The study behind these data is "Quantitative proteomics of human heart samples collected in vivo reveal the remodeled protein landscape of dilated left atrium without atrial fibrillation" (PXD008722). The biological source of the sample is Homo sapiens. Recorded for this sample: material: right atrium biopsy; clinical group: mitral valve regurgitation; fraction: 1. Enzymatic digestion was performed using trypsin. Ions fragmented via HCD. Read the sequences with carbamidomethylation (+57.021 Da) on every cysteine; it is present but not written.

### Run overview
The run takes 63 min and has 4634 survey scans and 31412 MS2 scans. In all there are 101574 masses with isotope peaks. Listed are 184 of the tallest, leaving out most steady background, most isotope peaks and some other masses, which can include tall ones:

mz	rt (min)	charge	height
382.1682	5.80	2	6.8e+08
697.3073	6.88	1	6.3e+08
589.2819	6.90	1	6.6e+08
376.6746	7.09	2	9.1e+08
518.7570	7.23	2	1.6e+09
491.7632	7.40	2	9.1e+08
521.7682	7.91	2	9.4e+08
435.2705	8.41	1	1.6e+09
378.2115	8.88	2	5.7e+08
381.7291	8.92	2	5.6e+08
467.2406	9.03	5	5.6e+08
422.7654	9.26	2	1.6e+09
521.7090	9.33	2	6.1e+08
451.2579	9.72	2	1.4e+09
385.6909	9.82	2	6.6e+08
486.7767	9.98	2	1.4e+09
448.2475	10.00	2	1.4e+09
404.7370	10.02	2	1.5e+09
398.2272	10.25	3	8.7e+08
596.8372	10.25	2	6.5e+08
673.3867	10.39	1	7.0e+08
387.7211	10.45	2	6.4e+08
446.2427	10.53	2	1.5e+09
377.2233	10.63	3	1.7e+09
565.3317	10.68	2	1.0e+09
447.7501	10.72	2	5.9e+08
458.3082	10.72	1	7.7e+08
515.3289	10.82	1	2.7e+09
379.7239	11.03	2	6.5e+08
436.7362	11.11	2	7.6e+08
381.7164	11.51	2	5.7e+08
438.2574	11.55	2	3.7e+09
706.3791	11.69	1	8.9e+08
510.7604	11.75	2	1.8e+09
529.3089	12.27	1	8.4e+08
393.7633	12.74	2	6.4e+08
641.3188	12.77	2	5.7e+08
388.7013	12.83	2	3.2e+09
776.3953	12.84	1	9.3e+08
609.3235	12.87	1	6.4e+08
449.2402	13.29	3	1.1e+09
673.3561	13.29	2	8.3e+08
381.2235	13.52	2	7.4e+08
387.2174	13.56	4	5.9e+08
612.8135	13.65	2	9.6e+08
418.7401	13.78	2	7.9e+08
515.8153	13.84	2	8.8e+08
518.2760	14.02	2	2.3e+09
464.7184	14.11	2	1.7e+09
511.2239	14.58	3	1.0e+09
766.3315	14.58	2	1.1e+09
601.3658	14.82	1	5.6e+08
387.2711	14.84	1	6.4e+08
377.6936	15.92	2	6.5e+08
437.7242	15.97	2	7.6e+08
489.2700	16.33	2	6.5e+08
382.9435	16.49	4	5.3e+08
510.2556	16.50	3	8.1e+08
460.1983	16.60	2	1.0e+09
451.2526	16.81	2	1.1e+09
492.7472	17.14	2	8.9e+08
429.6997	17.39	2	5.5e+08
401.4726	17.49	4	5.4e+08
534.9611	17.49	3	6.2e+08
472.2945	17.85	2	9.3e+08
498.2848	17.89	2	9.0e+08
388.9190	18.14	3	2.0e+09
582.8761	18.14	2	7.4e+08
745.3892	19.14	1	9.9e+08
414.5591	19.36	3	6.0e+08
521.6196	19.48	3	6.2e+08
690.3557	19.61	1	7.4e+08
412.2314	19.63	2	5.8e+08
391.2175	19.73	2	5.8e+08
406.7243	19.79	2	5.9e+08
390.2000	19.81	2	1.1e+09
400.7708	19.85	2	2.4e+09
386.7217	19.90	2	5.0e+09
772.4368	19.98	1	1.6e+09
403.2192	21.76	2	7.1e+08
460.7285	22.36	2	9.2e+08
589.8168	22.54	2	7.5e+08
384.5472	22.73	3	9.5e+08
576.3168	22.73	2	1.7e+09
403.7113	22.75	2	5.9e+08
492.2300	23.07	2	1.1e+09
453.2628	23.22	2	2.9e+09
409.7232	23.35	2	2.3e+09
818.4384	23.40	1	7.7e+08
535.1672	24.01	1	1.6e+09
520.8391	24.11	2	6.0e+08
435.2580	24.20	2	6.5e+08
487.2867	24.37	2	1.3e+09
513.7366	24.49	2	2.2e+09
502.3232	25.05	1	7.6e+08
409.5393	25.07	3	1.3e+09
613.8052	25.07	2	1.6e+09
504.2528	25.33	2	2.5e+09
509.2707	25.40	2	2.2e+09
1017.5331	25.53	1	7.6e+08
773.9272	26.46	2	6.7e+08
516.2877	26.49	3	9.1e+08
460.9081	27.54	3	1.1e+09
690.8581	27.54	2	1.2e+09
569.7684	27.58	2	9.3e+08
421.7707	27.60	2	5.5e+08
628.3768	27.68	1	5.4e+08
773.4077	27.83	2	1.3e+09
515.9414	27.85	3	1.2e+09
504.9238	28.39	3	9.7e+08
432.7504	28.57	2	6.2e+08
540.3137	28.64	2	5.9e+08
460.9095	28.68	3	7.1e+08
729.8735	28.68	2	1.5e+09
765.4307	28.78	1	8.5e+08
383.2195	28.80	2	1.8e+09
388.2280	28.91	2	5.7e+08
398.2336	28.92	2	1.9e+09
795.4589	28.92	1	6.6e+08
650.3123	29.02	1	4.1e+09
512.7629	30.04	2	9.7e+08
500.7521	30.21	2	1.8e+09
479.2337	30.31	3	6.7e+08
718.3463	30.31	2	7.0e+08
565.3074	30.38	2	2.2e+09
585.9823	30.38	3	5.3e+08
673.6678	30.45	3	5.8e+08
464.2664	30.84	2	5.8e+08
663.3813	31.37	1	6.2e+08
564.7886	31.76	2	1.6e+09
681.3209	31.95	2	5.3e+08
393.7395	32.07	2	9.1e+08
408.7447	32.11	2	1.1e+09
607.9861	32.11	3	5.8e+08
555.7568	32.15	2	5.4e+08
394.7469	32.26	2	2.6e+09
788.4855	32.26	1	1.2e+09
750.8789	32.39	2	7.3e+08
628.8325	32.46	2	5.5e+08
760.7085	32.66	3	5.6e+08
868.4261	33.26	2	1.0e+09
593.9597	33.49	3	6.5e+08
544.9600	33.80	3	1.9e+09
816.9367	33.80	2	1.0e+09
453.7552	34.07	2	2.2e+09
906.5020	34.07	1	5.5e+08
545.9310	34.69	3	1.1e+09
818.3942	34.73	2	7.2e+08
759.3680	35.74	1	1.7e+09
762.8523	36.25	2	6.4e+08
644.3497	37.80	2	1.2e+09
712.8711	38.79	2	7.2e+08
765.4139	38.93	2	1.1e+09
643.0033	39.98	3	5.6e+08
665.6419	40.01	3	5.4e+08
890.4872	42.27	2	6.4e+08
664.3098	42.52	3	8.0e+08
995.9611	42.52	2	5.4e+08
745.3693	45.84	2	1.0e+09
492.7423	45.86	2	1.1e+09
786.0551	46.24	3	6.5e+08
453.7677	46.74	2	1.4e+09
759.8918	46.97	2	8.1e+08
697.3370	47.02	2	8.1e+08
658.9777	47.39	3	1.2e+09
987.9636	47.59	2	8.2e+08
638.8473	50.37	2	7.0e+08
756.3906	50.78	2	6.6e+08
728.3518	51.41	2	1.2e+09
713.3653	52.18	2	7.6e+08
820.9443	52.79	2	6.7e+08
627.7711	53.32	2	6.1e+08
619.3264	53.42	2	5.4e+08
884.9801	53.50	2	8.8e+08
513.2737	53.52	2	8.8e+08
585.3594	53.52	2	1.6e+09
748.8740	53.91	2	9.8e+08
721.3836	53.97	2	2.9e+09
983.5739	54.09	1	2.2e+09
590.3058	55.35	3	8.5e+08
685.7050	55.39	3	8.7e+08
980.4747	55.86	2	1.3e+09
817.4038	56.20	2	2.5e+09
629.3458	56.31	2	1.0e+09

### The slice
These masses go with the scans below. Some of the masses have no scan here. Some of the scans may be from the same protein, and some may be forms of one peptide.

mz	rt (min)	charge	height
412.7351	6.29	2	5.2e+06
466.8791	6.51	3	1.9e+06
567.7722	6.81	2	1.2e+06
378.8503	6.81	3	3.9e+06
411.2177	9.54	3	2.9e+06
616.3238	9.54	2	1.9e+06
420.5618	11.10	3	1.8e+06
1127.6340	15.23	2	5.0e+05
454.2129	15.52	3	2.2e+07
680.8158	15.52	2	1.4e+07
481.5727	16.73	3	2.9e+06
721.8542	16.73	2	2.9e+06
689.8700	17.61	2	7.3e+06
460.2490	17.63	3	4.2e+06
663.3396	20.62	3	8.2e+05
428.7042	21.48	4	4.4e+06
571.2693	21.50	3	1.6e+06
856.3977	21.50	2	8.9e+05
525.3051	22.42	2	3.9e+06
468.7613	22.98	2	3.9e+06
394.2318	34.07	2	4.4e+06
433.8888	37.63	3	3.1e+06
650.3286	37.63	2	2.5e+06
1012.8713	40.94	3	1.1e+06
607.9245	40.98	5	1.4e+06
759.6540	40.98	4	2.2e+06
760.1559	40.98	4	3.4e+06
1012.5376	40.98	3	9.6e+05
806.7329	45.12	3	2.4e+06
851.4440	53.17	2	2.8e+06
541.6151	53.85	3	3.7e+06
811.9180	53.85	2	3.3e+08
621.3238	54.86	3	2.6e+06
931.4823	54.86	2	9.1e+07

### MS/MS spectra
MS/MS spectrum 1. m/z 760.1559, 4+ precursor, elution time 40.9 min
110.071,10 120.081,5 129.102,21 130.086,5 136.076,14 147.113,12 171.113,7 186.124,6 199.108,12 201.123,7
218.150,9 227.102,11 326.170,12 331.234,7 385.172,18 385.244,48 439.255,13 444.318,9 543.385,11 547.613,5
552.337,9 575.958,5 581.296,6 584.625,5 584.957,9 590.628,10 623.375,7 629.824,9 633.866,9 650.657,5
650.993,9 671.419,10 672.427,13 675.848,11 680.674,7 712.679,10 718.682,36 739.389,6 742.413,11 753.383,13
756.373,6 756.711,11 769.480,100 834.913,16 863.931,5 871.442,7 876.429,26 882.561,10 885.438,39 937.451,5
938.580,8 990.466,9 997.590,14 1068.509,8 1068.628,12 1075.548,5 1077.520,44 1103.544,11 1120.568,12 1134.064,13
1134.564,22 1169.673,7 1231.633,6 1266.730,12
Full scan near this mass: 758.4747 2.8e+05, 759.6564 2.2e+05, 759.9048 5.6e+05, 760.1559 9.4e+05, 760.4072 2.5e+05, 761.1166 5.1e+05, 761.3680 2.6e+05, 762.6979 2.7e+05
Match: LYREQGENIKHHYTPTADLPEVLLAK with an M+2 precursor
Estimated probability: 99%
Protein: Nebulin-related-anchoring protein (NRAP, Q86VF7)
Assignments: {"y1": 147.113, "y2": 218.150, "y3": 331.234, "y4": 444.318, "y5": 543.385, "y6": 672.427, "y7": 769.480, "y7 2+": 385.244, "y8": 882.561, "y9": 997.590, "y10": 1068.628, "y11": 1169.673, "y12": 1266.730, "y12 2+": 633.866, "b8": 990.466, "b9": 1103.544, "b10": 1231.633, "b12 2+": 753.383, "b13 2+": 834.913, "b14 2+": 885.438, "b14 3+": 590.628, "b18 2+": 1077.520, "b18 3+": 718.682, "b19 2+": 1134.064, "b19 3+": 756.373, "y1-H2O": 129.102, "y1-NH3": 130.086, "y2-NH3": 201.123, "b11-H2O 2+": 675.848, "b18-H2O 2+": 1068.509, "a9": 1075.548, "internal TP-CO": 171.113, "internal TP": 199.108, "internal PE": 227.102, "internal DLP": 326.170, "internal PTAD": 385.172, "internal LPEV": 439.255, "internal PEVLL": 552.337, "internal PEVLLA": 623.375, "imm(H)": 110.071, "imm(Y)": 136.076, "b19 3+ iso1": 756.711, "b19 2+ iso1": 1134.564}

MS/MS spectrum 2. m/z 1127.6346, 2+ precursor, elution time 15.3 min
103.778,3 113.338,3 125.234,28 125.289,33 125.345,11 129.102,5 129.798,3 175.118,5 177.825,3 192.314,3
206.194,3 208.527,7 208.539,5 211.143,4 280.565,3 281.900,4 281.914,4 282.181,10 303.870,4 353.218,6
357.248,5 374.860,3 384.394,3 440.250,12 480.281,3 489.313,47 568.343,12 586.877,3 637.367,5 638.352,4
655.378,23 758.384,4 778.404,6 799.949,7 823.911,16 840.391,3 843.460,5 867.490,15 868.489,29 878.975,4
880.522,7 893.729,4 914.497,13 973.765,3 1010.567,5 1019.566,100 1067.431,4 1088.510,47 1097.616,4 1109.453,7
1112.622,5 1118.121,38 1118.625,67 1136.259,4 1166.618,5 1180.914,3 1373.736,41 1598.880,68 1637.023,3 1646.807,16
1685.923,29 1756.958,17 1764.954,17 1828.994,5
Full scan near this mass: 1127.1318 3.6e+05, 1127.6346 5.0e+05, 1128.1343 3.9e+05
Match: SKPLAASPKPAGLKESSDKVSR with an M+1 precursor
Estimated probability: 90%
Protein: Microtubule-associated protein 1B (MAP1B, P46821)
Assignments: {"y1": 175.118, "y4": 489.313, "y7": 778.404, "y13": 1373.736, "y15": 1598.880, "y15 2+": 799.949, "y16": 1685.923, "y16 2+": 843.460, "y17": 1756.958, "y17 2+": 878.975, "y18 2+": 914.497, "y20 2+": 1019.566, "b6": 568.343, "b7": 655.378, "b9": 880.522, "b18": 1764.954, "y20-H2O 2+": 1010.567, "b5-NH3": 480.281, "b7-H2O": 637.367, "b7-NH3": 638.352, "parent-H2O 2+": 1118.121, "parent-NH3 2+": 1118.625, "internal PL": 211.143, "internal PLA": 282.181, "internal PLAA": 353.218, "internal PLAAS": 440.250}

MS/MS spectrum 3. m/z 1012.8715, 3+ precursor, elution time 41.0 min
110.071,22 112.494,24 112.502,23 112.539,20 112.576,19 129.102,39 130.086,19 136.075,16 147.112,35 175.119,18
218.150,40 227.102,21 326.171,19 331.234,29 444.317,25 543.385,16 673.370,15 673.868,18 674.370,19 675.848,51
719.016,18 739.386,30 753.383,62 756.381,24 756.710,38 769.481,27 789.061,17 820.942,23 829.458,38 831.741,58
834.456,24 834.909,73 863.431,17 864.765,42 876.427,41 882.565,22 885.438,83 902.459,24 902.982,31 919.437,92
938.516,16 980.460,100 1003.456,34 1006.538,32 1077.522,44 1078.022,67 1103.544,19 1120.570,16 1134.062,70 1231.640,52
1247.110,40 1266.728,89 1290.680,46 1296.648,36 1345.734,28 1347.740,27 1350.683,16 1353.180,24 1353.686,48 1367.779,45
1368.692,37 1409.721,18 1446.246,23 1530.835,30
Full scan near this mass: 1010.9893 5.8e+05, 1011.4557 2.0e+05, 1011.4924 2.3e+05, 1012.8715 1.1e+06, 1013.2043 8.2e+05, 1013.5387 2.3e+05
Match: LYREQGENIKHHYTPTADLPEVLLAK with an M+1 precursor
Estimated probability: 99%
Protein: Nebulin-related-anchoring protein (NRAP, Q86VF7)
Assignments: {"y1": 147.112, "y2": 218.150, "y3": 331.234, "y4": 444.317, "y5": 543.385, "y7": 769.481, "y8": 882.565, "y12": 1266.728, "y13": 1367.779, "y14": 1530.835, "y15 2+": 834.456, "y16 2+": 902.982, "b7": 876.427, "b9": 1103.544, "b10": 1231.640, "b11": 1368.692, "b12 2+": 753.383, "b13 2+": 834.909, "b14 2+": 885.438, "b18 2+": 1077.522, "b19 2+": 1134.062, "b21 2+": 1247.110, "b22 2+": 1296.648, "b23 2+": 1353.180, "b24 2+": 1409.721, "y1-H2O": 129.102, "y1-NH3": 130.086, "b11-H2O": 1350.683, "b11-H2O 2+": 675.848, "parent-H2O 3+": 1006.538, "internal PE": 227.102, "internal DLP": 326.171, "imm(H)": 110.071, "imm(Y)": 136.075, "b18 2+ iso1": 1078.022, "b23 2+ iso1": 1353.686}

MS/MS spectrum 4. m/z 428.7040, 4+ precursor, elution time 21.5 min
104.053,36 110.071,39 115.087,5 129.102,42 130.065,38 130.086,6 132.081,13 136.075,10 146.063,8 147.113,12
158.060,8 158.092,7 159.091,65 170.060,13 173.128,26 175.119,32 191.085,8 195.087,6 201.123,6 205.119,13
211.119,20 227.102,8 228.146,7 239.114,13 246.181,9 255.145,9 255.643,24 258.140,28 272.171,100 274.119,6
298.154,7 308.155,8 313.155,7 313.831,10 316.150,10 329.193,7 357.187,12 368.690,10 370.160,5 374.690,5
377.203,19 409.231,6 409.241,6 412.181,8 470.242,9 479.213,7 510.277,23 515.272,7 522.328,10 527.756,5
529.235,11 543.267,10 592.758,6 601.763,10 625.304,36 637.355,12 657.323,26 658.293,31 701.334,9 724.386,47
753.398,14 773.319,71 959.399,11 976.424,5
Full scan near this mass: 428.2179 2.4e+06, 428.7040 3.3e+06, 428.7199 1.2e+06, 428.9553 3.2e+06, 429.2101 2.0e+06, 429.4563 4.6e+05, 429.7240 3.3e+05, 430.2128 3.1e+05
Match: AREWDDWKDTHPR
Estimated probability: 99%
Protein: Immunoglobulin-binding protein 1 (IGBP1, P78318) (or a close relative)
Assignments: {"y1": 175.119, "y2": 272.171, "y3": 409.231, "y3 2+": 205.119, "y4": 510.277, "y4 2+": 255.643, "y5": 625.304, "y5 2+": 313.155, "y6": 753.398, "y6 2+": 377.203, "y7 2+": 470.242, "y7 3+": 313.831, "y8 2+": 527.756, "b2": 228.146, "b3": 357.187, "b4": 543.267, "b5": 658.293, "b6": 773.319, "b7": 959.399, "b9 2+": 601.763, "y1-NH3": 158.092, "y2-NH3": 255.145, "y6-NH3 2+": 368.690, "b2-NH3": 211.119, "b9-H2O 2+": 592.758, "a3": 329.193, "a4": 515.272, "internal TH": 239.114, "imm(H)": 110.071, "imm(W)": 159.091}
Probably co-isolated: MSDIYVK, charge 2, m/z 428.22; its peaks: y1 147.113, y2 246.181, y3 409.241, y4 522.328, y5 637.355, y6 724.386

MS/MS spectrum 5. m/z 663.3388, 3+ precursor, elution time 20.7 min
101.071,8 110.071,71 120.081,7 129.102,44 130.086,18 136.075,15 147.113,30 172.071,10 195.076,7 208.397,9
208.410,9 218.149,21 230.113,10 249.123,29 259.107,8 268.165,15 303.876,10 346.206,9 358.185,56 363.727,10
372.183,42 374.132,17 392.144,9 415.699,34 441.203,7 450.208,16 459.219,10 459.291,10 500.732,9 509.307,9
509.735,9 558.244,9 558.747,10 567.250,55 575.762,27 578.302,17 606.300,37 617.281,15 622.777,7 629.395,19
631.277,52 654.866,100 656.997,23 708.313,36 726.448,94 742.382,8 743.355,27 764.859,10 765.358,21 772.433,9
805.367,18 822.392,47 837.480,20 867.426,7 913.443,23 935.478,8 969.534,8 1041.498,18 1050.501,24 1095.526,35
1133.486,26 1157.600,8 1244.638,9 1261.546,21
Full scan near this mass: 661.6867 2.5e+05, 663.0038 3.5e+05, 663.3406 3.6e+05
Match: SRSQFHSSTDQPGLLQAK with an M+1 precursor
Estimated probability: 99%
Protein: Nebulin-related-anchoring protein (NRAP, Q86VF7)
Assignments: {"y1": 147.113, "y2": 218.149, "y3": 346.206, "y4": 459.291, "y6": 629.395, "y7": 726.448, "y7 2+": 363.727, "y9": 969.534, "y11": 1157.600, "y12": 1244.638, "b5": 606.300, "b6": 743.355, "b6 2+": 372.183, "b7 2+": 415.699, "b8 2+": 459.219, "b9 2+": 509.735, "b10": 1133.486, "b10 2+": 567.250, "b11": 1261.546, "b11 2+": 631.277, "b13 2+": 708.313, "b14 2+": 764.859, "y1-H2O": 129.102, "y1-NH3": 130.086, "y8-NH3": 837.480, "b8-H2O 2+": 450.208, "b9-H2O 2+": 500.732, "b10-H2O 2+": 558.244, "b10-NH3 2+": 558.747, "b11-NH3 2+": 622.777, "a5": 578.302, "parent-H2O 3+": 656.997, "internal PGL": 268.165, "internal PGLLQ": 509.307, "imm(Q)": 101.071, "imm(H)": 110.071, "imm(F)": 120.081, "b14 2+ iso1": 765.358}

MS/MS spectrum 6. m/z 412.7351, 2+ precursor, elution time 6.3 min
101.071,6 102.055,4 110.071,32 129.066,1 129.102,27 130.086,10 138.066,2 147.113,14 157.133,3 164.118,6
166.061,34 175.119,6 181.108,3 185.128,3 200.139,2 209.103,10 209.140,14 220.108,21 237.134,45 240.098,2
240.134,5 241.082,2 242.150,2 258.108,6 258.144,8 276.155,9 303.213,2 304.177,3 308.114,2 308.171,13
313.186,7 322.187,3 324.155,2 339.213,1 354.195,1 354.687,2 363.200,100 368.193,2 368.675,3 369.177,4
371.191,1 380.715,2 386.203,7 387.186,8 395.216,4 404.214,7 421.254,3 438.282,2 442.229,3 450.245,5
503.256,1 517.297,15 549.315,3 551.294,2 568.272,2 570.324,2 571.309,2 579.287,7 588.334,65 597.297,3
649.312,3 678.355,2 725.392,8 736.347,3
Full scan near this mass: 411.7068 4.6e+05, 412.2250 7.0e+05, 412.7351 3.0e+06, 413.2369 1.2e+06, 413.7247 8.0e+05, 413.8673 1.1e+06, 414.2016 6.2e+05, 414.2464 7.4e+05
Match: VHALQEK
Estimated probability: 99%
Protein: Vacuolar protein sorting-associated protein 11 homolog (VPS11, Q9H270)
Assignments: {"y1": 147.113, "y2": 276.155, "y3": 404.214, "y4": 517.297, "y5": 588.334, "y6": 725.392, "y6 2+": 363.200, "b2": 237.134, "b3": 308.171, "b4": 421.254, "b5": 549.315, "b6": 678.355, "y1-H2O": 129.102, "y1-NH3": 130.086, "y2-H2O": 258.144, "y3-H2O": 386.203, "y3-NH3": 387.186, "y5-H2O": 570.324, "y5-NH3": 571.309, "y6-H2O 2+": 354.195, "y6-NH3 2+": 354.687, "a2": 209.140, "internal AL-CO": 157.133, "internal HA-CO": 181.108, "internal AL": 185.128, "internal HA": 209.103, "internal QE-H2O": 240.098, "internal LQ": 242.150, "internal QE": 258.108, "internal ALQ": 313.186, "internal HAL": 322.187, "internal LQE": 371.191, "internal ALQE": 442.229, "internal HALQ": 450.245, "imm(Q)": 101.071, "imm(E)": 102.055, "imm(H)": 110.071}

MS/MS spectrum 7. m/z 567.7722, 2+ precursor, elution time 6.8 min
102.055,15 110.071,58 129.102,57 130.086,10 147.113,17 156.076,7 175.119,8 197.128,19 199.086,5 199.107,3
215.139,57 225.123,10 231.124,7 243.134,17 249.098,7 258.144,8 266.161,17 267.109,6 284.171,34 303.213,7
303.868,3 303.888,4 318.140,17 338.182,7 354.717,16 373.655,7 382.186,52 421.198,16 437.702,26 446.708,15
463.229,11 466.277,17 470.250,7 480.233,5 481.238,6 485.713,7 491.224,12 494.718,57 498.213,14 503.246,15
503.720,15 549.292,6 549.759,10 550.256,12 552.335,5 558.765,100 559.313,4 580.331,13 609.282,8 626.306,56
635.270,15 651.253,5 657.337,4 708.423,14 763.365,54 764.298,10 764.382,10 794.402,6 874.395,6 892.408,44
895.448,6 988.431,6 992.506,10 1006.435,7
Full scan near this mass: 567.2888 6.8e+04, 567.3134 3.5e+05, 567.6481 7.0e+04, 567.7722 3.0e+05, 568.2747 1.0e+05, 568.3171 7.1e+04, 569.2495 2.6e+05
Match: ELEHCYRK
Estimated probability: 99%
Protein: Probable E3 ubiquitin-protein ligase HERC1 (HERC1, Q15751)
Assignments: {"y1": 147.113, "y2": 303.213, "y3": 466.277, "y4": 626.306, "y5": 763.365, "y5 2+": 382.186, "y6": 892.408, "y6 2+": 446.708, "y7 2+": 503.246, "b2": 243.134, "b7": 988.431, "b7 2+": 494.718, "y1-H2O": 129.102, "y1-NH3": 130.086, "y4-NH3": 609.282, "y6-H2O": 874.395, "y6-H2O 2+": 437.702, "b2-H2O": 225.123, "b4-H2O": 491.224, "b5-H2O": 651.253, "b7-H2O 2+": 485.713, "a1": 102.055, "a2": 215.139, "parent-H2O 2+": 558.765, "internal EH-H2O": 249.098, "internal EH": 267.109, "imm(H)": 110.071}

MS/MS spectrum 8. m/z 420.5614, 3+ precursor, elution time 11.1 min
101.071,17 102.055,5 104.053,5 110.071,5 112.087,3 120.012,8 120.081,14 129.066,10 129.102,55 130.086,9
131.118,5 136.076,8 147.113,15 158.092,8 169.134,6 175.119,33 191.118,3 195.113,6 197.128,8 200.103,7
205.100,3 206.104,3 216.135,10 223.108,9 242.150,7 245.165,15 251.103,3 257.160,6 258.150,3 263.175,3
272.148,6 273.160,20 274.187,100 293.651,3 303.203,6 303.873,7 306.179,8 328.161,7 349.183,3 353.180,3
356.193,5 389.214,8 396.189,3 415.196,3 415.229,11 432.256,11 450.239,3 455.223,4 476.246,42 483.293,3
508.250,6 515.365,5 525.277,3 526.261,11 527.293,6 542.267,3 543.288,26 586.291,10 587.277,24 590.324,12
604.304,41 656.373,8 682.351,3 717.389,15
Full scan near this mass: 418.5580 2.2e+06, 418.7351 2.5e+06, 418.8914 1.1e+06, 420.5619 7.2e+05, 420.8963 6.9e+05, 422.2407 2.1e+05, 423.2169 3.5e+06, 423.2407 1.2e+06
Match: SKAGAQLQSDVR
Estimated probability: 98%
Protein: Nebulin-related-anchoring protein (NRAP, Q86VF7)
Assignments: {"y1": 175.119, "y2": 274.187, "y3": 389.214, "y3 2+": 195.113, "y4": 476.246, "y5": 604.304, "y6": 717.389, "b2": 216.135, "b5": 415.229, "b6": 543.288, "b6 2+": 272.148, "b7": 656.373, "y1-NH3": 158.092, "y2-NH3": 257.160, "y5-H2O": 586.291, "y5-NH3": 587.277, "y5-H2O 2+": 293.651, "b6-H2O": 525.277, "b6-NH3": 526.261, "internal AG": 129.066, "internal AQ": 200.103, "internal QL": 242.150, "internal AGAQ": 328.161, "imm(Q)": 101.071, "imm(R-NH3)": 112.087}

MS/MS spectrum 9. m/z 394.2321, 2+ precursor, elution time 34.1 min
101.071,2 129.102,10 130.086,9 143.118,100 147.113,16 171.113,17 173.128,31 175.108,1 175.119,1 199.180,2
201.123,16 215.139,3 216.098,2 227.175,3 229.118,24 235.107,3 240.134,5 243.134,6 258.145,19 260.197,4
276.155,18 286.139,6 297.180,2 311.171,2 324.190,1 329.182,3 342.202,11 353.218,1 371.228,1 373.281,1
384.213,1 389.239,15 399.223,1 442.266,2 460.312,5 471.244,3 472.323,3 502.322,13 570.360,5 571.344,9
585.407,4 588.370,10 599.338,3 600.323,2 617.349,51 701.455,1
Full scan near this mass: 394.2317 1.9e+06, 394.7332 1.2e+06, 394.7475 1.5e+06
Match: GLDLLEK
Estimated probability: 65%
Alternative assignments: GIDILEK, probability 30%
These differ only by I and L, which have the same mass.
Protein: Immunoglobulin-binding protein 1 (IGBP1, P78318) (or a close relative)
Assignments for the first candidate: {"y1": 147.113, "y2": 276.155, "y3": 389.239, "y4": 502.322, "y5": 617.349, "b2": 171.113, "b3": 286.139, "b4": 399.223, "y1-H2O": 129.102, "y1-NH3": 130.086, "y3-H2O": 371.228, "y5-H2O": 599.338, "y5-NH3": 600.323, "a2": 143.118, "a3": 258.145, "internal LL-CO": 199.180, "internal LD-CO": 201.123, "internal LE-CO": 215.139, "internal LL": 227.175, "internal LD": 229.118, "internal LE": 243.134, "internal LDL": 342.202, "internal DLLE": 471.244}

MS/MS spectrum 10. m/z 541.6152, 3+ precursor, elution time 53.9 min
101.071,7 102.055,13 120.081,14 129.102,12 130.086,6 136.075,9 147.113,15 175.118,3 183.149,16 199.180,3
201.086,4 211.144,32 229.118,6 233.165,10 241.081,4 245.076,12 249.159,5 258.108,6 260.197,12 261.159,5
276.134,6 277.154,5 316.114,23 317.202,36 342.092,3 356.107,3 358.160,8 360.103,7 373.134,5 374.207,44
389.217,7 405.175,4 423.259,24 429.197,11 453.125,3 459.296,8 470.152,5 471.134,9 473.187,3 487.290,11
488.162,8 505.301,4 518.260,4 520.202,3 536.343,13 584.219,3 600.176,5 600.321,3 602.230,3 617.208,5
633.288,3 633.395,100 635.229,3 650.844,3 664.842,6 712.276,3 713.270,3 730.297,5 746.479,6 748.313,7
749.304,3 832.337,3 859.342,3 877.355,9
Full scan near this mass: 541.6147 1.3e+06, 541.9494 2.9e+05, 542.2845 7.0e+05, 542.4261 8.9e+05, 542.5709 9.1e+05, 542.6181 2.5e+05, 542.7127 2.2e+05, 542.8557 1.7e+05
Match: LFQEDDEIPLYLK
Estimated probability: 99%
Protein: Cytochrome c oxidase subunit 7A2, mitochondrial (COX7A2, P14406)
Assignments: {"y1": 147.113, "y2": 260.197, "y3": 423.259, "y4": 536.343, "y5": 633.395, "y5 2+": 317.202, "y6": 746.479, "b2": 261.159, "b3": 389.217, "b4": 518.260, "b5": 633.288, "b6": 748.313, "b7": 877.355, "y1-H2O": 129.102, "y1-NH3": 130.086, "b6-H2O": 730.297, "b7-H2O": 859.342, "a2": 233.165, "internal IP-CO": 183.149, "internal IP": 211.144, "internal ED": 245.076, "internal LY-CO": 249.159, "internal QE": 258.108, "internal FQ": 276.134, "internal LY": 277.154, "internal EDD-H2O": 342.092, "internal DEI": 358.160, "internal EDD": 360.103, "internal QED": 373.134, "internal PLY": 374.207, "internal FQE": 405.175, "internal DDEI": 473.187, "internal IPLY": 487.290, "internal QEDD": 488.162, "internal FQED": 520.202, "imm(Q)": 101.071, "imm(E)": 102.055, "imm(F)": 120.081, "imm(Y)": 136.075}

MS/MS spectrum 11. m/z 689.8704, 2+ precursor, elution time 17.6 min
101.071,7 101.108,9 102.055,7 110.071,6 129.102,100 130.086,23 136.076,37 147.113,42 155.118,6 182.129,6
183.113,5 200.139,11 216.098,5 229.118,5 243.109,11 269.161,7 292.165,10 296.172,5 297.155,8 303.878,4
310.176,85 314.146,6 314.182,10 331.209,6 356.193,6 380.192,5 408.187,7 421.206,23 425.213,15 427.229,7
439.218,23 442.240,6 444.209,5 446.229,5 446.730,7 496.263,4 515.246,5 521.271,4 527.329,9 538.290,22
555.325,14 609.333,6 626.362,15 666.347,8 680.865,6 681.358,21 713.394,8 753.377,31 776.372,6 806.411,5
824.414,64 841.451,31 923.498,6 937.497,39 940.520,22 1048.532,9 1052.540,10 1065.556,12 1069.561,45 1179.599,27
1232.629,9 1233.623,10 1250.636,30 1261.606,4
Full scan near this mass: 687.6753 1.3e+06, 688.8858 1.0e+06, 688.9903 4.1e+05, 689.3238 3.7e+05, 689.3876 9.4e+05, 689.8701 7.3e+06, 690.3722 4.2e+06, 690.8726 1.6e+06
Match: KANQLASQVEYK
Estimated probability: 99%
Protein: Nebulin-related-anchoring protein (NRAP, Q86VF7)
Assignments: {"y1": 147.113, "y2": 310.176, "y3": 439.218, "y4": 538.290, "y5": 666.347, "y6": 753.377, "y7": 824.414, "y8": 937.497, "y9": 1065.556, "y10": 1179.599, "y11": 1250.636, "b2": 200.139, "b3": 314.182, "b4": 442.240, "b5": 555.325, "b6": 626.362, "b7": 713.394, "b8": 841.451, "b9": 940.520, "b10": 1069.561, "b11": 1232.629, "y1-H2O": 129.102, "y1-NH3": 130.086, "y2-H2O": 292.165, "y3-H2O": 421.206, "y9-NH3": 1048.532, "b2-H2O": 182.129, "b2-NH3": 183.113, "b3-H2O": 296.172, "b3-NH3": 297.155, "b4-NH3": 425.213, "b6-NH3": 609.333, "b9-NH3": 923.498, "b10-NH3": 1052.540, "a1": 101.108, "a5": 527.329, "parent-H2O 2+": 680.865, "parent-NH3 2+": 681.358, "internal SQ": 216.098, "internal VE": 229.118, "internal NQ": 243.109, "internal ANQ": 314.146, "internal NQL": 356.193, "internal ANQL": 427.229, "internal SQVE": 444.209, "imm(Q)": 101.071, "imm(E)": 102.055, "imm(Y)": 136.076, "b11 iso1": 1233.623}

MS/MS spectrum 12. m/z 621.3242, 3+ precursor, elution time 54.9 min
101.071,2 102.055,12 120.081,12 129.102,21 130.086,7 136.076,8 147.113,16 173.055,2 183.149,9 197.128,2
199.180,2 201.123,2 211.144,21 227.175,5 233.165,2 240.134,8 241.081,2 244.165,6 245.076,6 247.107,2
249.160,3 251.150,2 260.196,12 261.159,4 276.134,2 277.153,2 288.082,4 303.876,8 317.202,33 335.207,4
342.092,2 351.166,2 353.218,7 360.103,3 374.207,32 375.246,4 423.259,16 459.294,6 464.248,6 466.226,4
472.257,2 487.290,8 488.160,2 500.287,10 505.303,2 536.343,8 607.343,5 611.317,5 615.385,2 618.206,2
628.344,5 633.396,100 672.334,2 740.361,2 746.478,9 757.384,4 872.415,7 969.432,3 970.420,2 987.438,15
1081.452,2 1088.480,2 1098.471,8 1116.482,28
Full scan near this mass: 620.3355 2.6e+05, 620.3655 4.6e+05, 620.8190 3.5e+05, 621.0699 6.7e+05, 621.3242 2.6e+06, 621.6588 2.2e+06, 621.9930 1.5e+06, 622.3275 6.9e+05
Against scan 10, the neutral mass is about 239.13 Da heavier. The peaks in common include that scan's y1, y2, y3, y4, y5, y5 2+ and y6. Shifted by that mass: that scan's b2 to 500.287 (b4 here), b3 to 628.344 (b5 here), b4 to 757.384 (b6 here), b5 to 872.415 (b7 here), b6 to 987.438 (b8 here).
Match: (-17.03)-QKLFQEDDEIPLYLK
Estimated probability: 99%
Protein: Cytochrome c oxidase subunit 7A2, mitochondrial (COX7A2, P14406)
Assignments: {"y1": 147.113, "y2": 260.196, "y3": 423.259, "y4": 536.343, "y5": 633.396, "y5 2+": 317.202, "y6": 746.478, "b2": 240.134, "b3": 353.218, "b4": 500.287, "b5": 628.344, "b6": 757.384, "b7": 872.415, "b8": 987.438, "b9": 1116.482, "y1-H2O": 129.102, "y1-NH3": 130.086, "b3-H2O": 335.207, "b5-NH3": 611.317, "b6-NH3": 740.361, "b8-H2O": 969.432, "b8-NH3": 970.420, "b9-H2O": 1098.471, "a9": 1088.480, "internal IP-CO": 183.149, "internal IP": 211.144, "internal LF-CO": 233.165, "internal ED": 245.076, "internal LY-CO": 249.160, "internal LF": 261.159, "internal FQ": 276.134, "internal LY": 277.153, "internal EDD-H2O": 342.092, "internal EDD": 360.103, "internal PLY": 374.207, "internal IPLY": 487.290, "internal QEDD": 488.160, "imm(Q)": 101.071, "imm(E)": 102.055, "imm(F)": 120.081, "imm(Y)": 136.076}

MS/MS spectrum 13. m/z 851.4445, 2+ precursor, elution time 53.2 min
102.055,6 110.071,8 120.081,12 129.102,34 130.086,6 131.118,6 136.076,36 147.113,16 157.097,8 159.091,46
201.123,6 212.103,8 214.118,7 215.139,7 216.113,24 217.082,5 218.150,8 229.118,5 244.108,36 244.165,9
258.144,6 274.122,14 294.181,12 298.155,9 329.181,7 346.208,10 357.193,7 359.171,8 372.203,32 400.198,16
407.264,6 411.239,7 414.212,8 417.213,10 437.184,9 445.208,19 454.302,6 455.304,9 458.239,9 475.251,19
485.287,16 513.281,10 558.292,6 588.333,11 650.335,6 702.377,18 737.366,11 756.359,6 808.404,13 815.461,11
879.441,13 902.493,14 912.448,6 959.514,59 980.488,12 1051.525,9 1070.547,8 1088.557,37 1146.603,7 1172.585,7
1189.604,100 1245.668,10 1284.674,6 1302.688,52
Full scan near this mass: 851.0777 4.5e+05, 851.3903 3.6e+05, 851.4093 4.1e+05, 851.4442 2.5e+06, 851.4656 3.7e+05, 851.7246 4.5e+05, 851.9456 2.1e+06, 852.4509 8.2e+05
Match: GVGWLTEGSLNLEQAK
Estimated probability: 99%
Protein: Nebulin-related-anchoring protein (NRAP, Q86VF7)
Assignments: {"y1": 147.113, "y2": 218.150, "y3": 346.208, "y4": 475.251, "y5": 588.333, "y6": 702.377, "y7": 815.461, "y8": 902.493, "y9": 959.514, "y10": 1088.557, "y11": 1189.604, "y12": 1302.688, "b2": 157.097, "b3": 214.118, "b4": 400.198, "b5": 513.281, "y1-NH3": 130.086, "y2-NH3": 201.123, "y3-NH3": 329.181, "y10-H2O": 1070.547, "y11-NH3": 1172.585, "y12-H2O": 1284.674, "a2": 129.102, "a4": 372.203, "a5": 485.287, "internal LT": 215.139, "internal GW-CO": 216.113, "internal GW": 244.108, "internal GSL": 258.144, "internal GWL": 357.193, "internal GWLT": 458.239, "imm(E)": 102.055, "imm(W)": 159.091}

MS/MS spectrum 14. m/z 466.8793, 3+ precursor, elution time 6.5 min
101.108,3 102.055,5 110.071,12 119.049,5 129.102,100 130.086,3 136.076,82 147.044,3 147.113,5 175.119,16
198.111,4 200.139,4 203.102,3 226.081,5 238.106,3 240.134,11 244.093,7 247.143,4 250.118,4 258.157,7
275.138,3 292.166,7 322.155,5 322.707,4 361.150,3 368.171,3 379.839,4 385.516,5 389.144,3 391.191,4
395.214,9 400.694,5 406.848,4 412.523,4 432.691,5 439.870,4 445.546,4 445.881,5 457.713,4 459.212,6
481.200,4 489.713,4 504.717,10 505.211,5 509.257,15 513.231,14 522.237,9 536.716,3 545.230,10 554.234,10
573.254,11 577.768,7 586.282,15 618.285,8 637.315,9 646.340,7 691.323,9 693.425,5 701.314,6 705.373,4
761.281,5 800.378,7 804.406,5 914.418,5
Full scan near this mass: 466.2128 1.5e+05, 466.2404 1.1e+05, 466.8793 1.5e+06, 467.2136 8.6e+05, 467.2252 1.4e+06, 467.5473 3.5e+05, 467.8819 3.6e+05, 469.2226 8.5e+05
Match: YKENYQNHM(+15.99)R
Estimated probability: 99%
Protein: Nebulin-related-anchoring protein (NRAP, Q86VF7)
Assignments: {"y1": 175.119, "y2": 322.155, "y3": 459.212, "y4": 573.254, "y5": 701.314, "y6 2+": 432.691, "y7 2+": 489.713, "y8 2+": 554.234, "y9 2+": 618.285, "y9 3+": 412.523, "b2": 292.166, "y2-CH4SO": 258.157, "y3-CH4SO": 395.214, "y4-CH4SO": 509.257, "y5-CH4SO": 637.315, "y6-CH4SO": 800.378, "y6-CH4SO 2+": 400.694, "y7-CH4SO": 914.418, "y7-CH4SO 2+": 457.713, "y7-NH3 2+": 481.200, "y8-CH4SO 2+": 522.237, "y8-H2O 2+": 545.230, "y9-CH4SO 2+": 586.282, "b2-NH3": 275.138, "parent-CH4SO 3+": 445.546, "imm(K)": 101.108, "imm(E)": 102.055, "imm(H)": 110.071, "imm(Y)": 136.076, "parent-CH4SO 3+ iso1": 445.881}

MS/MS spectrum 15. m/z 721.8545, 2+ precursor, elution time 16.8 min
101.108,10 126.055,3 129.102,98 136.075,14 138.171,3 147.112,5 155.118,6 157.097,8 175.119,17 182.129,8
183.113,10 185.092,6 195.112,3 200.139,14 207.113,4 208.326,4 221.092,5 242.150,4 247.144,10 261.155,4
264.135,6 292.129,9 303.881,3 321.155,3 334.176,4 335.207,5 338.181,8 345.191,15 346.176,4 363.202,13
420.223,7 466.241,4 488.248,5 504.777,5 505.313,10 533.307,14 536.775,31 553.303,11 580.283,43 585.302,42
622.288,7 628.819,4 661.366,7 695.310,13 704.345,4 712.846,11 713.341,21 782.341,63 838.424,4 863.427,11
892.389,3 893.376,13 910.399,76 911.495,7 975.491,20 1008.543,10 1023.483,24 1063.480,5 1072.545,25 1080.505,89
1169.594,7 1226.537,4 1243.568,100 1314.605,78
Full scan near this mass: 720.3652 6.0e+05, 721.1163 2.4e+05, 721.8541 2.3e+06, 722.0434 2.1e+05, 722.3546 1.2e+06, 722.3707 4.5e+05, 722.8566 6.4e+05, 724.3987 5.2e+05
Match: KAYGLQSDNQYR
Estimated probability: 99%
Protein: Nebulin-related-anchoring protein (NRAP, Q86VF7)
Assignments: {"y1": 175.119, "y2": 338.181, "y3": 466.241, "y4": 580.283, "y5": 695.310, "y6": 782.341, "y7": 910.399, "y8": 1023.483, "y9": 1080.505, "y10": 1243.568, "y10 2+": 622.288, "y11": 1314.605, "b2": 200.139, "b3": 363.202, "b4": 420.223, "b5": 533.307, "b6": 661.366, "b8": 863.427, "y2-NH3": 321.155, "y7-H2O": 892.389, "y7-NH3": 893.376, "y9-NH3": 1063.480, "y10-NH3": 1226.537, "b2-H2O": 182.129, "b2-NH3": 183.113, "b3-H2O": 345.191, "b3-NH3": 346.176, "a1": 101.108, "a3": 335.207, "a5": 505.313, "parent-H2O 2+": 712.846, "parent-NH3 2+": 713.341, "internal YG": 221.092, "internal LQ": 242.150, "internal QY-CO": 264.135, "internal QY": 292.129, "internal YGL": 334.176, "imm(Y)": 136.075}

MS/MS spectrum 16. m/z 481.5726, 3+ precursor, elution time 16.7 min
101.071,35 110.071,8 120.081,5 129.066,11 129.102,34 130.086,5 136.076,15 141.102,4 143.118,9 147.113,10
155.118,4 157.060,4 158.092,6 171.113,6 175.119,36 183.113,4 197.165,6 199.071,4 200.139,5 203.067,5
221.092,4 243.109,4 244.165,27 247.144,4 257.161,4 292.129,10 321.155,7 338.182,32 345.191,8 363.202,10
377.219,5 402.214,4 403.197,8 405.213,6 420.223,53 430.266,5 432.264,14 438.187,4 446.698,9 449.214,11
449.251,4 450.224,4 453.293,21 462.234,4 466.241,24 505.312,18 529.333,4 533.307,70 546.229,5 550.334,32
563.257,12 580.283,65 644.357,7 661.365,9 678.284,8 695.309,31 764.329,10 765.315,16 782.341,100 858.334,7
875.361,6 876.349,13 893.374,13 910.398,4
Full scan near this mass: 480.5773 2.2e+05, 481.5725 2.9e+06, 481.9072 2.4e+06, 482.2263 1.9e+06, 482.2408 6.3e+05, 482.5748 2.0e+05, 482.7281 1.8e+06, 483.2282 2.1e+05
The same neutral mass as scan 15, in a different charge state and at about the same time. The peaks in common include scan 15's b6, y1, y2, y3, y4, y5, y6 and y7.
Match: KAYGLQSDNQYR
Estimated probability: 99%
Protein: Nebulin-related-anchoring protein (NRAP, Q86VF7)
Assignments: {"y1": 175.119, "y2": 338.182, "y3": 466.241, "y4": 580.283, "y5": 695.309, "y6": 782.341, "y7": 910.398, "b2": 200.139, "b3": 363.202, "b4": 420.223, "b5": 533.307, "b6": 661.365, "y1-NH3": 158.092, "y2-NH3": 321.155, "y3-NH3": 449.214, "y4-NH3": 563.257, "y5-NH3": 678.284, "y6-H2O": 764.329, "y6-NH3": 765.315, "y7-NH3": 893.374, "y7-H2O 2+": 446.698, "b2-NH3": 183.113, "b3-H2O": 345.191, "b4-H2O": 402.214, "b4-NH3": 403.197, "a5": 505.312, "internal GL-CO": 143.118, "internal GL": 171.113, "internal SD": 203.067, "internal YG": 221.092, "internal NQ": 243.109, "internal QY": 292.129, "internal AYGL": 405.213, "internal YGLQ": 462.234, "imm(Q)": 101.071, "imm(Y)": 136.076}

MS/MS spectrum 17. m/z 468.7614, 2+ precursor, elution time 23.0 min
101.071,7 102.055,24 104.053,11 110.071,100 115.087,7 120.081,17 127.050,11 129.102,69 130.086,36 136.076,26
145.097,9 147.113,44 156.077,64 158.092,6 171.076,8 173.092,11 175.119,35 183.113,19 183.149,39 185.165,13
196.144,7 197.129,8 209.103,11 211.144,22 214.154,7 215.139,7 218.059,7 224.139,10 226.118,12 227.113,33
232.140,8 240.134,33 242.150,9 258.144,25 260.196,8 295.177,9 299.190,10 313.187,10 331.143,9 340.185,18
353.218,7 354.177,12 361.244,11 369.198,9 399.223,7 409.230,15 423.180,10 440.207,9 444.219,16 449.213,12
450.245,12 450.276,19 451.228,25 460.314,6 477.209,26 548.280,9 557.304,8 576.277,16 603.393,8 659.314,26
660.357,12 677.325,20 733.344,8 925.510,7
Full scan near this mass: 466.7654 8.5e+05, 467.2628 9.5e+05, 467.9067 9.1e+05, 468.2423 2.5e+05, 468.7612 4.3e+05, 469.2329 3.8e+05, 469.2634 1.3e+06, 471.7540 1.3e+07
Match: (-17.03)-QVEHVTIK
Estimated probability: 99%
Protein: Laforin (EPM2A, O95278)
Assignments: {"y1": 147.113, "y2": 260.196, "y3": 361.244, "y4": 460.314, "y5 2+": 299.190, "b4": 477.209, "b5": 576.277, "b6": 677.325, "y1-H2O": 129.102, "y1-NH3": 130.086, "b6-H2O": 659.314, "a2": 183.113, "a4": 449.213, "a5": 548.280, "imm(Q)": 101.071, "imm(E)": 102.055, "imm(H)": 110.071}

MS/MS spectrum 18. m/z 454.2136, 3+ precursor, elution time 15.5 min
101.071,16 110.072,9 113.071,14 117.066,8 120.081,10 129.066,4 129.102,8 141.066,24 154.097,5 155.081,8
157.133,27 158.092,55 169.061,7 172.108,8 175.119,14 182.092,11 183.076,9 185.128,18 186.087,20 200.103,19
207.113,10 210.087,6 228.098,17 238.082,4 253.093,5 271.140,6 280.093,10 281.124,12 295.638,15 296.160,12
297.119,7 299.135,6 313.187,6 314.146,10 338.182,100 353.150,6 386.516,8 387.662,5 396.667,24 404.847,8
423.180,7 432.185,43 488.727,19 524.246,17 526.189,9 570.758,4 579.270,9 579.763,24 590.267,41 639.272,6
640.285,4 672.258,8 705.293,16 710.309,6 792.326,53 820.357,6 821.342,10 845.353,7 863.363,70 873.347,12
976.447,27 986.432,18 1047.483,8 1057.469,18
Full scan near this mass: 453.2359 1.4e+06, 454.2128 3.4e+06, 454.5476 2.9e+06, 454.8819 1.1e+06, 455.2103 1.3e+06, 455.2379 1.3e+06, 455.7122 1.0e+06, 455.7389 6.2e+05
Match: NAQALASDHDYR
Estimated probability: 99%
Protein: Nebulin-related-anchoring protein (NRAP, Q86VF7)
Assignments: {"y1": 175.119, "y2": 338.182, "y4": 590.267, "y4 2+": 295.638, "y5": 705.293, "y5 2+": 353.150, "y6": 792.326, "y6 2+": 396.667, "y7": 863.363, "y7 2+": 432.185, "y8": 976.447, "y8 2+": 488.727, "y9": 1047.483, "y9 2+": 524.246, "b2": 186.087, "b3": 314.146, "y6-H2O 2+": 387.662, "y7-H2O": 845.353, "y7-H2O 2+": 423.180, "y10-H2O 2+": 579.270, "y10-NH3 2+": 579.763, "b2-NH3": 169.061, "b3-NH3": 297.119, "a2": 158.092, "internal AL-CO": 157.133, "internal AQ-CO": 172.108, "internal AL": 185.128, "internal AQ": 200.103, "internal DH": 253.093, "internal AQA": 271.140, "internal QAL": 313.187, "imm(Q)": 101.071, "imm(H)": 110.072}

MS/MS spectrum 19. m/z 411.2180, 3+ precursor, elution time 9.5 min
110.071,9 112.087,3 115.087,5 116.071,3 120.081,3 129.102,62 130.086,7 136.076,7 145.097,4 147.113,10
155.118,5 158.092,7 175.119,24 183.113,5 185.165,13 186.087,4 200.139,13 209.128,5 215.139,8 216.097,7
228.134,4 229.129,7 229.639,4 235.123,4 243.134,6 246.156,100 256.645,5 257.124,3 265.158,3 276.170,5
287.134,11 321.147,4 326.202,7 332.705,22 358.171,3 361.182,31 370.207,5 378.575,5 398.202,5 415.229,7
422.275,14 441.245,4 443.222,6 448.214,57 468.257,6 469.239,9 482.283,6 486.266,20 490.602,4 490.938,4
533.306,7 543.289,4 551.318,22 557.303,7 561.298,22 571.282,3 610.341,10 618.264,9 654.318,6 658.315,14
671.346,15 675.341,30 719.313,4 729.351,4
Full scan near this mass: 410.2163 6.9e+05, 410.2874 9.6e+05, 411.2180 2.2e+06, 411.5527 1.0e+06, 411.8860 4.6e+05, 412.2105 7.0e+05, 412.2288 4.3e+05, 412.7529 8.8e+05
Match: AKTNAANLSDAR
Estimated probability: 95%
Protein: Nebulin-related-anchoring protein (NRAP, Q86VF7)
Assignments: {"y1": 175.119, "y2": 246.156, "y3": 361.182, "y4": 448.214, "y5": 561.298, "y6": 675.341, "b2": 200.139, "b4": 415.229, "b5": 486.266, "b6": 557.303, "b7": 671.346, "y1-NH3": 158.092, "y2-NH3": 229.129, "y4-NH3 2+": 216.097, "y5-H2O": 543.289, "y6-NH3": 658.315, "y7-NH3": 729.351, "b2-NH3": 183.113, "b4-NH3": 398.202, "b5-H2O": 468.257, "b5-NH3": 469.239, "b5-NH3 2+": 235.123, "b7-NH3": 654.318, "internal NA": 186.087, "internal NL": 228.134, "internal NAA": 257.124, "internal TNA": 287.134, "internal TNAA": 358.171, "internal AANL": 370.207, "imm(R-NH3)": 112.087}

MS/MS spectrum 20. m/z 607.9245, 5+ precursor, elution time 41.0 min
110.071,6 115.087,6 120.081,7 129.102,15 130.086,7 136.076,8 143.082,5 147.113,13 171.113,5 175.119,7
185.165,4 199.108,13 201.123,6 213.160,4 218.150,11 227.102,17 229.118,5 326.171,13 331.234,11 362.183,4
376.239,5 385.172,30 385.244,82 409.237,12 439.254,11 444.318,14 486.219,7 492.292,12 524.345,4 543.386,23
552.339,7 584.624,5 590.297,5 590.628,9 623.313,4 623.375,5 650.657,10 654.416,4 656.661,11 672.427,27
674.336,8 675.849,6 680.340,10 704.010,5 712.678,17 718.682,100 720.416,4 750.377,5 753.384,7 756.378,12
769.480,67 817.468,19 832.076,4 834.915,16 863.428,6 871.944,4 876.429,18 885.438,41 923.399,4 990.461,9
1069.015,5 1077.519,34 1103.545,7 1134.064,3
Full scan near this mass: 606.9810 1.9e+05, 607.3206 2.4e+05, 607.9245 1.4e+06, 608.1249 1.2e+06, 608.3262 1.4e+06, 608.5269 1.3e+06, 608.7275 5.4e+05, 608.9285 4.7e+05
Match: LYREQGENIKHHYTPTADLPEVLLAK
Estimated probability: 99%
Protein: Nebulin-related-anchoring protein (NRAP, Q86VF7)
Assignments: {"y1": 147.113, "y2": 218.150, "y3": 331.234, "y4": 444.318, "y5": 543.386, "y6": 672.427, "y7": 769.480, "y7 2+": 385.244, "b8": 990.461, "b9": 1103.545, "b12 2+": 753.384, "b13 2+": 834.915, "b14 2+": 885.438, "b14 3+": 590.628, "b16 3+": 656.661, "b17 3+": 680.340, "b18 2+": 1077.519, "b18 3+": 718.682, "b19 2+": 1134.064, "b19 3+": 756.378, "y1-H2O": 129.102, "y1-NH3": 130.086, "y2-NH3": 201.123, "y6-H2O": 654.416, "y7-H2O 2+": 376.239, "b11-H2O 2+": 675.849, "b18-NH3 2+": 1069.015, "internal TP-CO": 171.113, "internal VL-CO": 185.165, "internal TP": 199.108, "internal VL": 213.160, "internal PE": 227.102, "internal DL": 229.118, "internal DLP": 326.171, "internal PTAD": 385.172, "internal LPEV": 439.254, "internal PEVLL": 552.339, "internal PEVLLA": 623.375, "imm(H)": 110.071, "imm(Y)": 136.076}

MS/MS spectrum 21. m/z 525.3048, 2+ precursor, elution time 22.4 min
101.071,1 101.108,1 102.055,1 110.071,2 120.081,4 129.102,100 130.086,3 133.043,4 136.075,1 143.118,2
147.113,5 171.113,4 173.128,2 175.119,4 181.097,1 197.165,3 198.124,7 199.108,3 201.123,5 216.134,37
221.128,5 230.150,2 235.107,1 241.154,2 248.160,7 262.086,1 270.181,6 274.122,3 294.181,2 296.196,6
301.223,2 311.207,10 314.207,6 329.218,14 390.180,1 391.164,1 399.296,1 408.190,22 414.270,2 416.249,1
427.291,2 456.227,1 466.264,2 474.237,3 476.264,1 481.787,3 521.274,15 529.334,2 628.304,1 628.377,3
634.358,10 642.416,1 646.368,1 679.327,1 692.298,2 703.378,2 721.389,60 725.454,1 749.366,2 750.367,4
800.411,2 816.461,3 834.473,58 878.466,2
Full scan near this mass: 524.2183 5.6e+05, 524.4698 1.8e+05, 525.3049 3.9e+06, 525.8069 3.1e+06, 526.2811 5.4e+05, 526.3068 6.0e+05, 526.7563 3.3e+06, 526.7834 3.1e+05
Match: SKISLLCTK
Estimated probability: 99%
Protein: Atrial natriuretic peptide-converting enzyme (CORIN, Q9Y5Q5)
Assignments: {"y1": 147.113, "y2": 248.160, "y3": 408.190, "y4": 521.274, "y5": 634.358, "y6": 721.389, "y7": 834.473, "y8 2+": 481.787, "b2": 216.134, "b3": 329.218, "b4": 416.249, "b5": 529.334, "b6": 642.416, "y1-H2O": 129.102, "y1-NH3": 130.086, "y2-H2O": 230.150, "y3-H2O": 390.180, "y3-NH3": 391.164, "y6-H2O": 703.378, "y7-H2O": 816.461, "b2-H2O": 198.124, "b2-NH3": 199.108, "b3-H2O": 311.207, "a3": 301.223, "internal IS-CO": 173.128, "internal IS": 201.123, "internal CT": 262.086, "internal LC": 274.122, "internal ISL-H2O": 296.196, "internal ISL": 314.207, "internal ISLL": 427.291, "internal SLLC": 474.237, "imm(K)": 101.108, "imm(C(cam))": 133.043}

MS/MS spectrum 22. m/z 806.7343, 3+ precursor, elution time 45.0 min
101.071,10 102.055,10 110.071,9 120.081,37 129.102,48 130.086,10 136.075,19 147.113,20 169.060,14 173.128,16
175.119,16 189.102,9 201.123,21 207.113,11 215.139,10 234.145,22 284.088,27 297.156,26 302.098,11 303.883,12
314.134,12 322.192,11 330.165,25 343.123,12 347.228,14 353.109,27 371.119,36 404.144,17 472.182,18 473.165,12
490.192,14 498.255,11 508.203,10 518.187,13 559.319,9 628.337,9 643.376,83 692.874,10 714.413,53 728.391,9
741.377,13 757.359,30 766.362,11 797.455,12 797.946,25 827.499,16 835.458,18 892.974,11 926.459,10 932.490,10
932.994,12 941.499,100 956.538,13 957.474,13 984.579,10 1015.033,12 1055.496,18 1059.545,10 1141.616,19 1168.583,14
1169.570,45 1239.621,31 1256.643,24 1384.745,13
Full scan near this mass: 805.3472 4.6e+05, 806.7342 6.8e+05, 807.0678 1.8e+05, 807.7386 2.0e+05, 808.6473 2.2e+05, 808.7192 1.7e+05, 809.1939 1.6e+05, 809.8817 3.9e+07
Match: EGDSFPDTLAKN(+0.98)GQEIAPAQISK with an M+1 precursor
Estimated probability: 90%
Protein: Isoform 4 of Microtubule-associated protein 4 (MAP4, P27816-4)
Assignments: {"y1": 147.113, "y2": 234.145, "y3": 347.228, "y6": 643.376, "y6 2+": 322.192, "y7": 714.413, "y8": 827.499, "y9": 956.538, "y11": 1141.616, "y12": 1256.643, "y13": 1384.745, "y13 2+": 692.874, "y14 2+": 728.391, "y16 2+": 835.458, "y17 2+": 892.974, "y18 2+": 941.499, "y19 2+": 1015.033, "b3": 302.098, "y1-H2O": 129.102, "y1-NH3": 130.086, "y12-NH3": 1239.621, "y18-H2O 2+": 932.490, "b2-H2O": 169.060, "b3-H2O": 284.088, "b4-H2O": 371.119, "b5-H2O": 518.187, "a1": 102.055, "internal IS-CO": 173.128, "internal IS": 201.123, "internal TL": 215.139, "internal PAQ": 297.156, "internal PDT": 314.134, "internal DTL": 330.165, "internal PDTLA": 498.255, "imm(Q)": 101.071, "imm(F)": 120.081, "y18-H2O 2+ iso1": 932.994}

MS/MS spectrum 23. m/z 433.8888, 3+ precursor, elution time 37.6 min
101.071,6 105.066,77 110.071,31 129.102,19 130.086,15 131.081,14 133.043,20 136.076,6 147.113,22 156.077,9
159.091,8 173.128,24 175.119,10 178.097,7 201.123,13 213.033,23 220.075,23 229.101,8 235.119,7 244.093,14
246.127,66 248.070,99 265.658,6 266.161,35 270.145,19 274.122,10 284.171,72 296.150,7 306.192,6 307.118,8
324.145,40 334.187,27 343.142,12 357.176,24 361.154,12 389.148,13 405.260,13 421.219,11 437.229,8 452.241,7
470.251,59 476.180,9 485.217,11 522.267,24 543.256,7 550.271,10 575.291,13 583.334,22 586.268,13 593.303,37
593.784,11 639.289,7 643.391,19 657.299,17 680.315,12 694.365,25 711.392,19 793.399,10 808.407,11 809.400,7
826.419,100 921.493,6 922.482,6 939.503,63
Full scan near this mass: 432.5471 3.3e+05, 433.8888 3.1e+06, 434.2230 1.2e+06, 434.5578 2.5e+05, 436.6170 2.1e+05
Match: ISCIDQIWHK
Estimated probability: 99%
Protein: Nebulin-related-anchoring protein (NRAP, Q86VF7)
Assignments: {"y1": 147.113, "y2": 284.171, "y3": 470.251, "y4": 583.334, "y5": 711.392, "y6": 826.419, "y7": 939.503, "y8 2+": 550.271, "y9 2+": 593.784, "b2": 201.123, "b3": 361.154, "y1-H2O": 129.102, "y1-NH3": 130.086, "y2-H2O": 266.161, "y3-H2O": 452.241, "y5-NH3": 694.365, "y6-H2O": 808.407, "y6-NH3": 809.400, "y7-H2O": 921.493, "y7-NH3": 922.482, "b3-H2O": 343.142, "a2": 173.128, "internal SC-CO": 220.075, "internal DQ": 244.093, "internal CI-CO": 246.127, "internal SC": 248.070, "internal CI": 274.122, "internal WH-CO": 296.150, "internal WH": 324.145, "internal IDQ": 357.176, "internal CID": 389.148, "internal IWH": 437.229, "internal SCID": 476.180, "internal DQIW": 543.256, "imm(Q)": 101.071, "imm(H)": 110.071, "imm(C(cam))": 133.043, "imm(W)": 159.091}

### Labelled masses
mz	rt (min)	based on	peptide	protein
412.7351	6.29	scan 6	VHALQEK	VPS11
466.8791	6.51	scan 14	YKENYQNHM(+15.99)R	NRAP
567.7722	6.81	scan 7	ELEHCYRK	HERC1
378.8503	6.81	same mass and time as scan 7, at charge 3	ELEHCYRK	HERC1
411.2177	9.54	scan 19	AKTNAANLSDAR	NRAP
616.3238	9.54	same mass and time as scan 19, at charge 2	AKTNAANLSDAR	NRAP
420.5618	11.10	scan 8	SKAGAQLQSDVR	NRAP
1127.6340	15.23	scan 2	SKPLAASPKPAGLKESSDKVSR with an M+1 precursor	MAP1B
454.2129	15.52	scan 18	NAQALASDHDYR	NRAP
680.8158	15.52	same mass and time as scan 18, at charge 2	NAQALASDHDYR	NRAP
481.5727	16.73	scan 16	KAYGLQSDNQYR	NRAP
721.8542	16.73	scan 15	KAYGLQSDNQYR	NRAP
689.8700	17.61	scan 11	KANQLASQVEYK	NRAP
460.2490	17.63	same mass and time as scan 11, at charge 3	KANQLASQVEYK	NRAP
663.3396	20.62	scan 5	SRSQFHSSTDQPGLLQAK with an M+1 precursor	NRAP
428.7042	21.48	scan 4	AREWDDWKDTHPR	IGBP1 (or a close relative)
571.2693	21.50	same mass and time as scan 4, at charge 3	AREWDDWKDTHPR	IGBP1 (or a close relative)
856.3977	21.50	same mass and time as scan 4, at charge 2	AREWDDWKDTHPR	IGBP1 (or a close relative)
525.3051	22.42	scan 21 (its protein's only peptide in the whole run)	SKISLLCTK	CORIN (rests on one peptide)
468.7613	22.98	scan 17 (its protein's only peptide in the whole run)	(-17.03)-QVEHVTIK	EPM2A (rests on one peptide)
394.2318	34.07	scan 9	GLDLLEK (I or L uncertain)	IGBP1 (or a close relative)
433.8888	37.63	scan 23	ISCIDQIWHK	NRAP
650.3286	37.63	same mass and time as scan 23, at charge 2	ISCIDQIWHK	NRAP
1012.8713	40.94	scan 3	LYREQGENIKHHYTPTADLPEVLLAK with an M+1 precursor	NRAP
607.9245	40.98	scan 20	LYREQGENIKHHYTPTADLPEVLLAK	NRAP
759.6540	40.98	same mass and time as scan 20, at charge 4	LYREQGENIKHHYTPTADLPEVLLAK	NRAP
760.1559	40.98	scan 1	LYREQGENIKHHYTPTADLPEVLLAK with an M+2 precursor	NRAP
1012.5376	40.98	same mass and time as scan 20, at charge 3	LYREQGENIKHHYTPTADLPEVLLAK	NRAP
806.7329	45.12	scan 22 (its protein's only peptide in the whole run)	EGDSFPDTLAKN(+0.98)GQEIAPAQISK with an M+1 precursor	MAP4 (rests on one peptide)
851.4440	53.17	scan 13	GVGWLTEGSLNLEQAK	NRAP
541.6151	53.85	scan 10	LFQEDDEIPLYLK	COX7A2
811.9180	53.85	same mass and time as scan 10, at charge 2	LFQEDDEIPLYLK	COX7A2
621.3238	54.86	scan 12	(-17.03)-QKLFQEDDEIPLYLK	COX7A2
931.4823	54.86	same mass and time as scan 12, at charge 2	(-17.03)-QKLFQEDDEIPLYLK	COX7A2

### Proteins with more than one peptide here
- Scans 1, 3, 5, 8, 11, 13, 14, 15, 16, 18, 19, 20 and 23: 10 peptides of Nebulin-related-anchoring protein (NRAP, Q86VF7). These scans cover residues 19-28, 183-194, 216-227, 408-417, 692-707, 916-927, 993-1018, 1260-1271, 1371-1382 and 1596-1613 of its 1730 residues.
- Scans 4 and 9: 2 peptides of Immunoglobulin-binding protein 1 (IGBP1, P78318). These scans cover residues 45-51 and 318-330 of its 339 residues. Each could also come from a close relative.
- Scans 10 and 12: 2 peptides of Cytochrome c oxidase subunit 7A2, mitochondrial (COX7A2, P14406). These scans cover residues 32-46 of its 83 residues.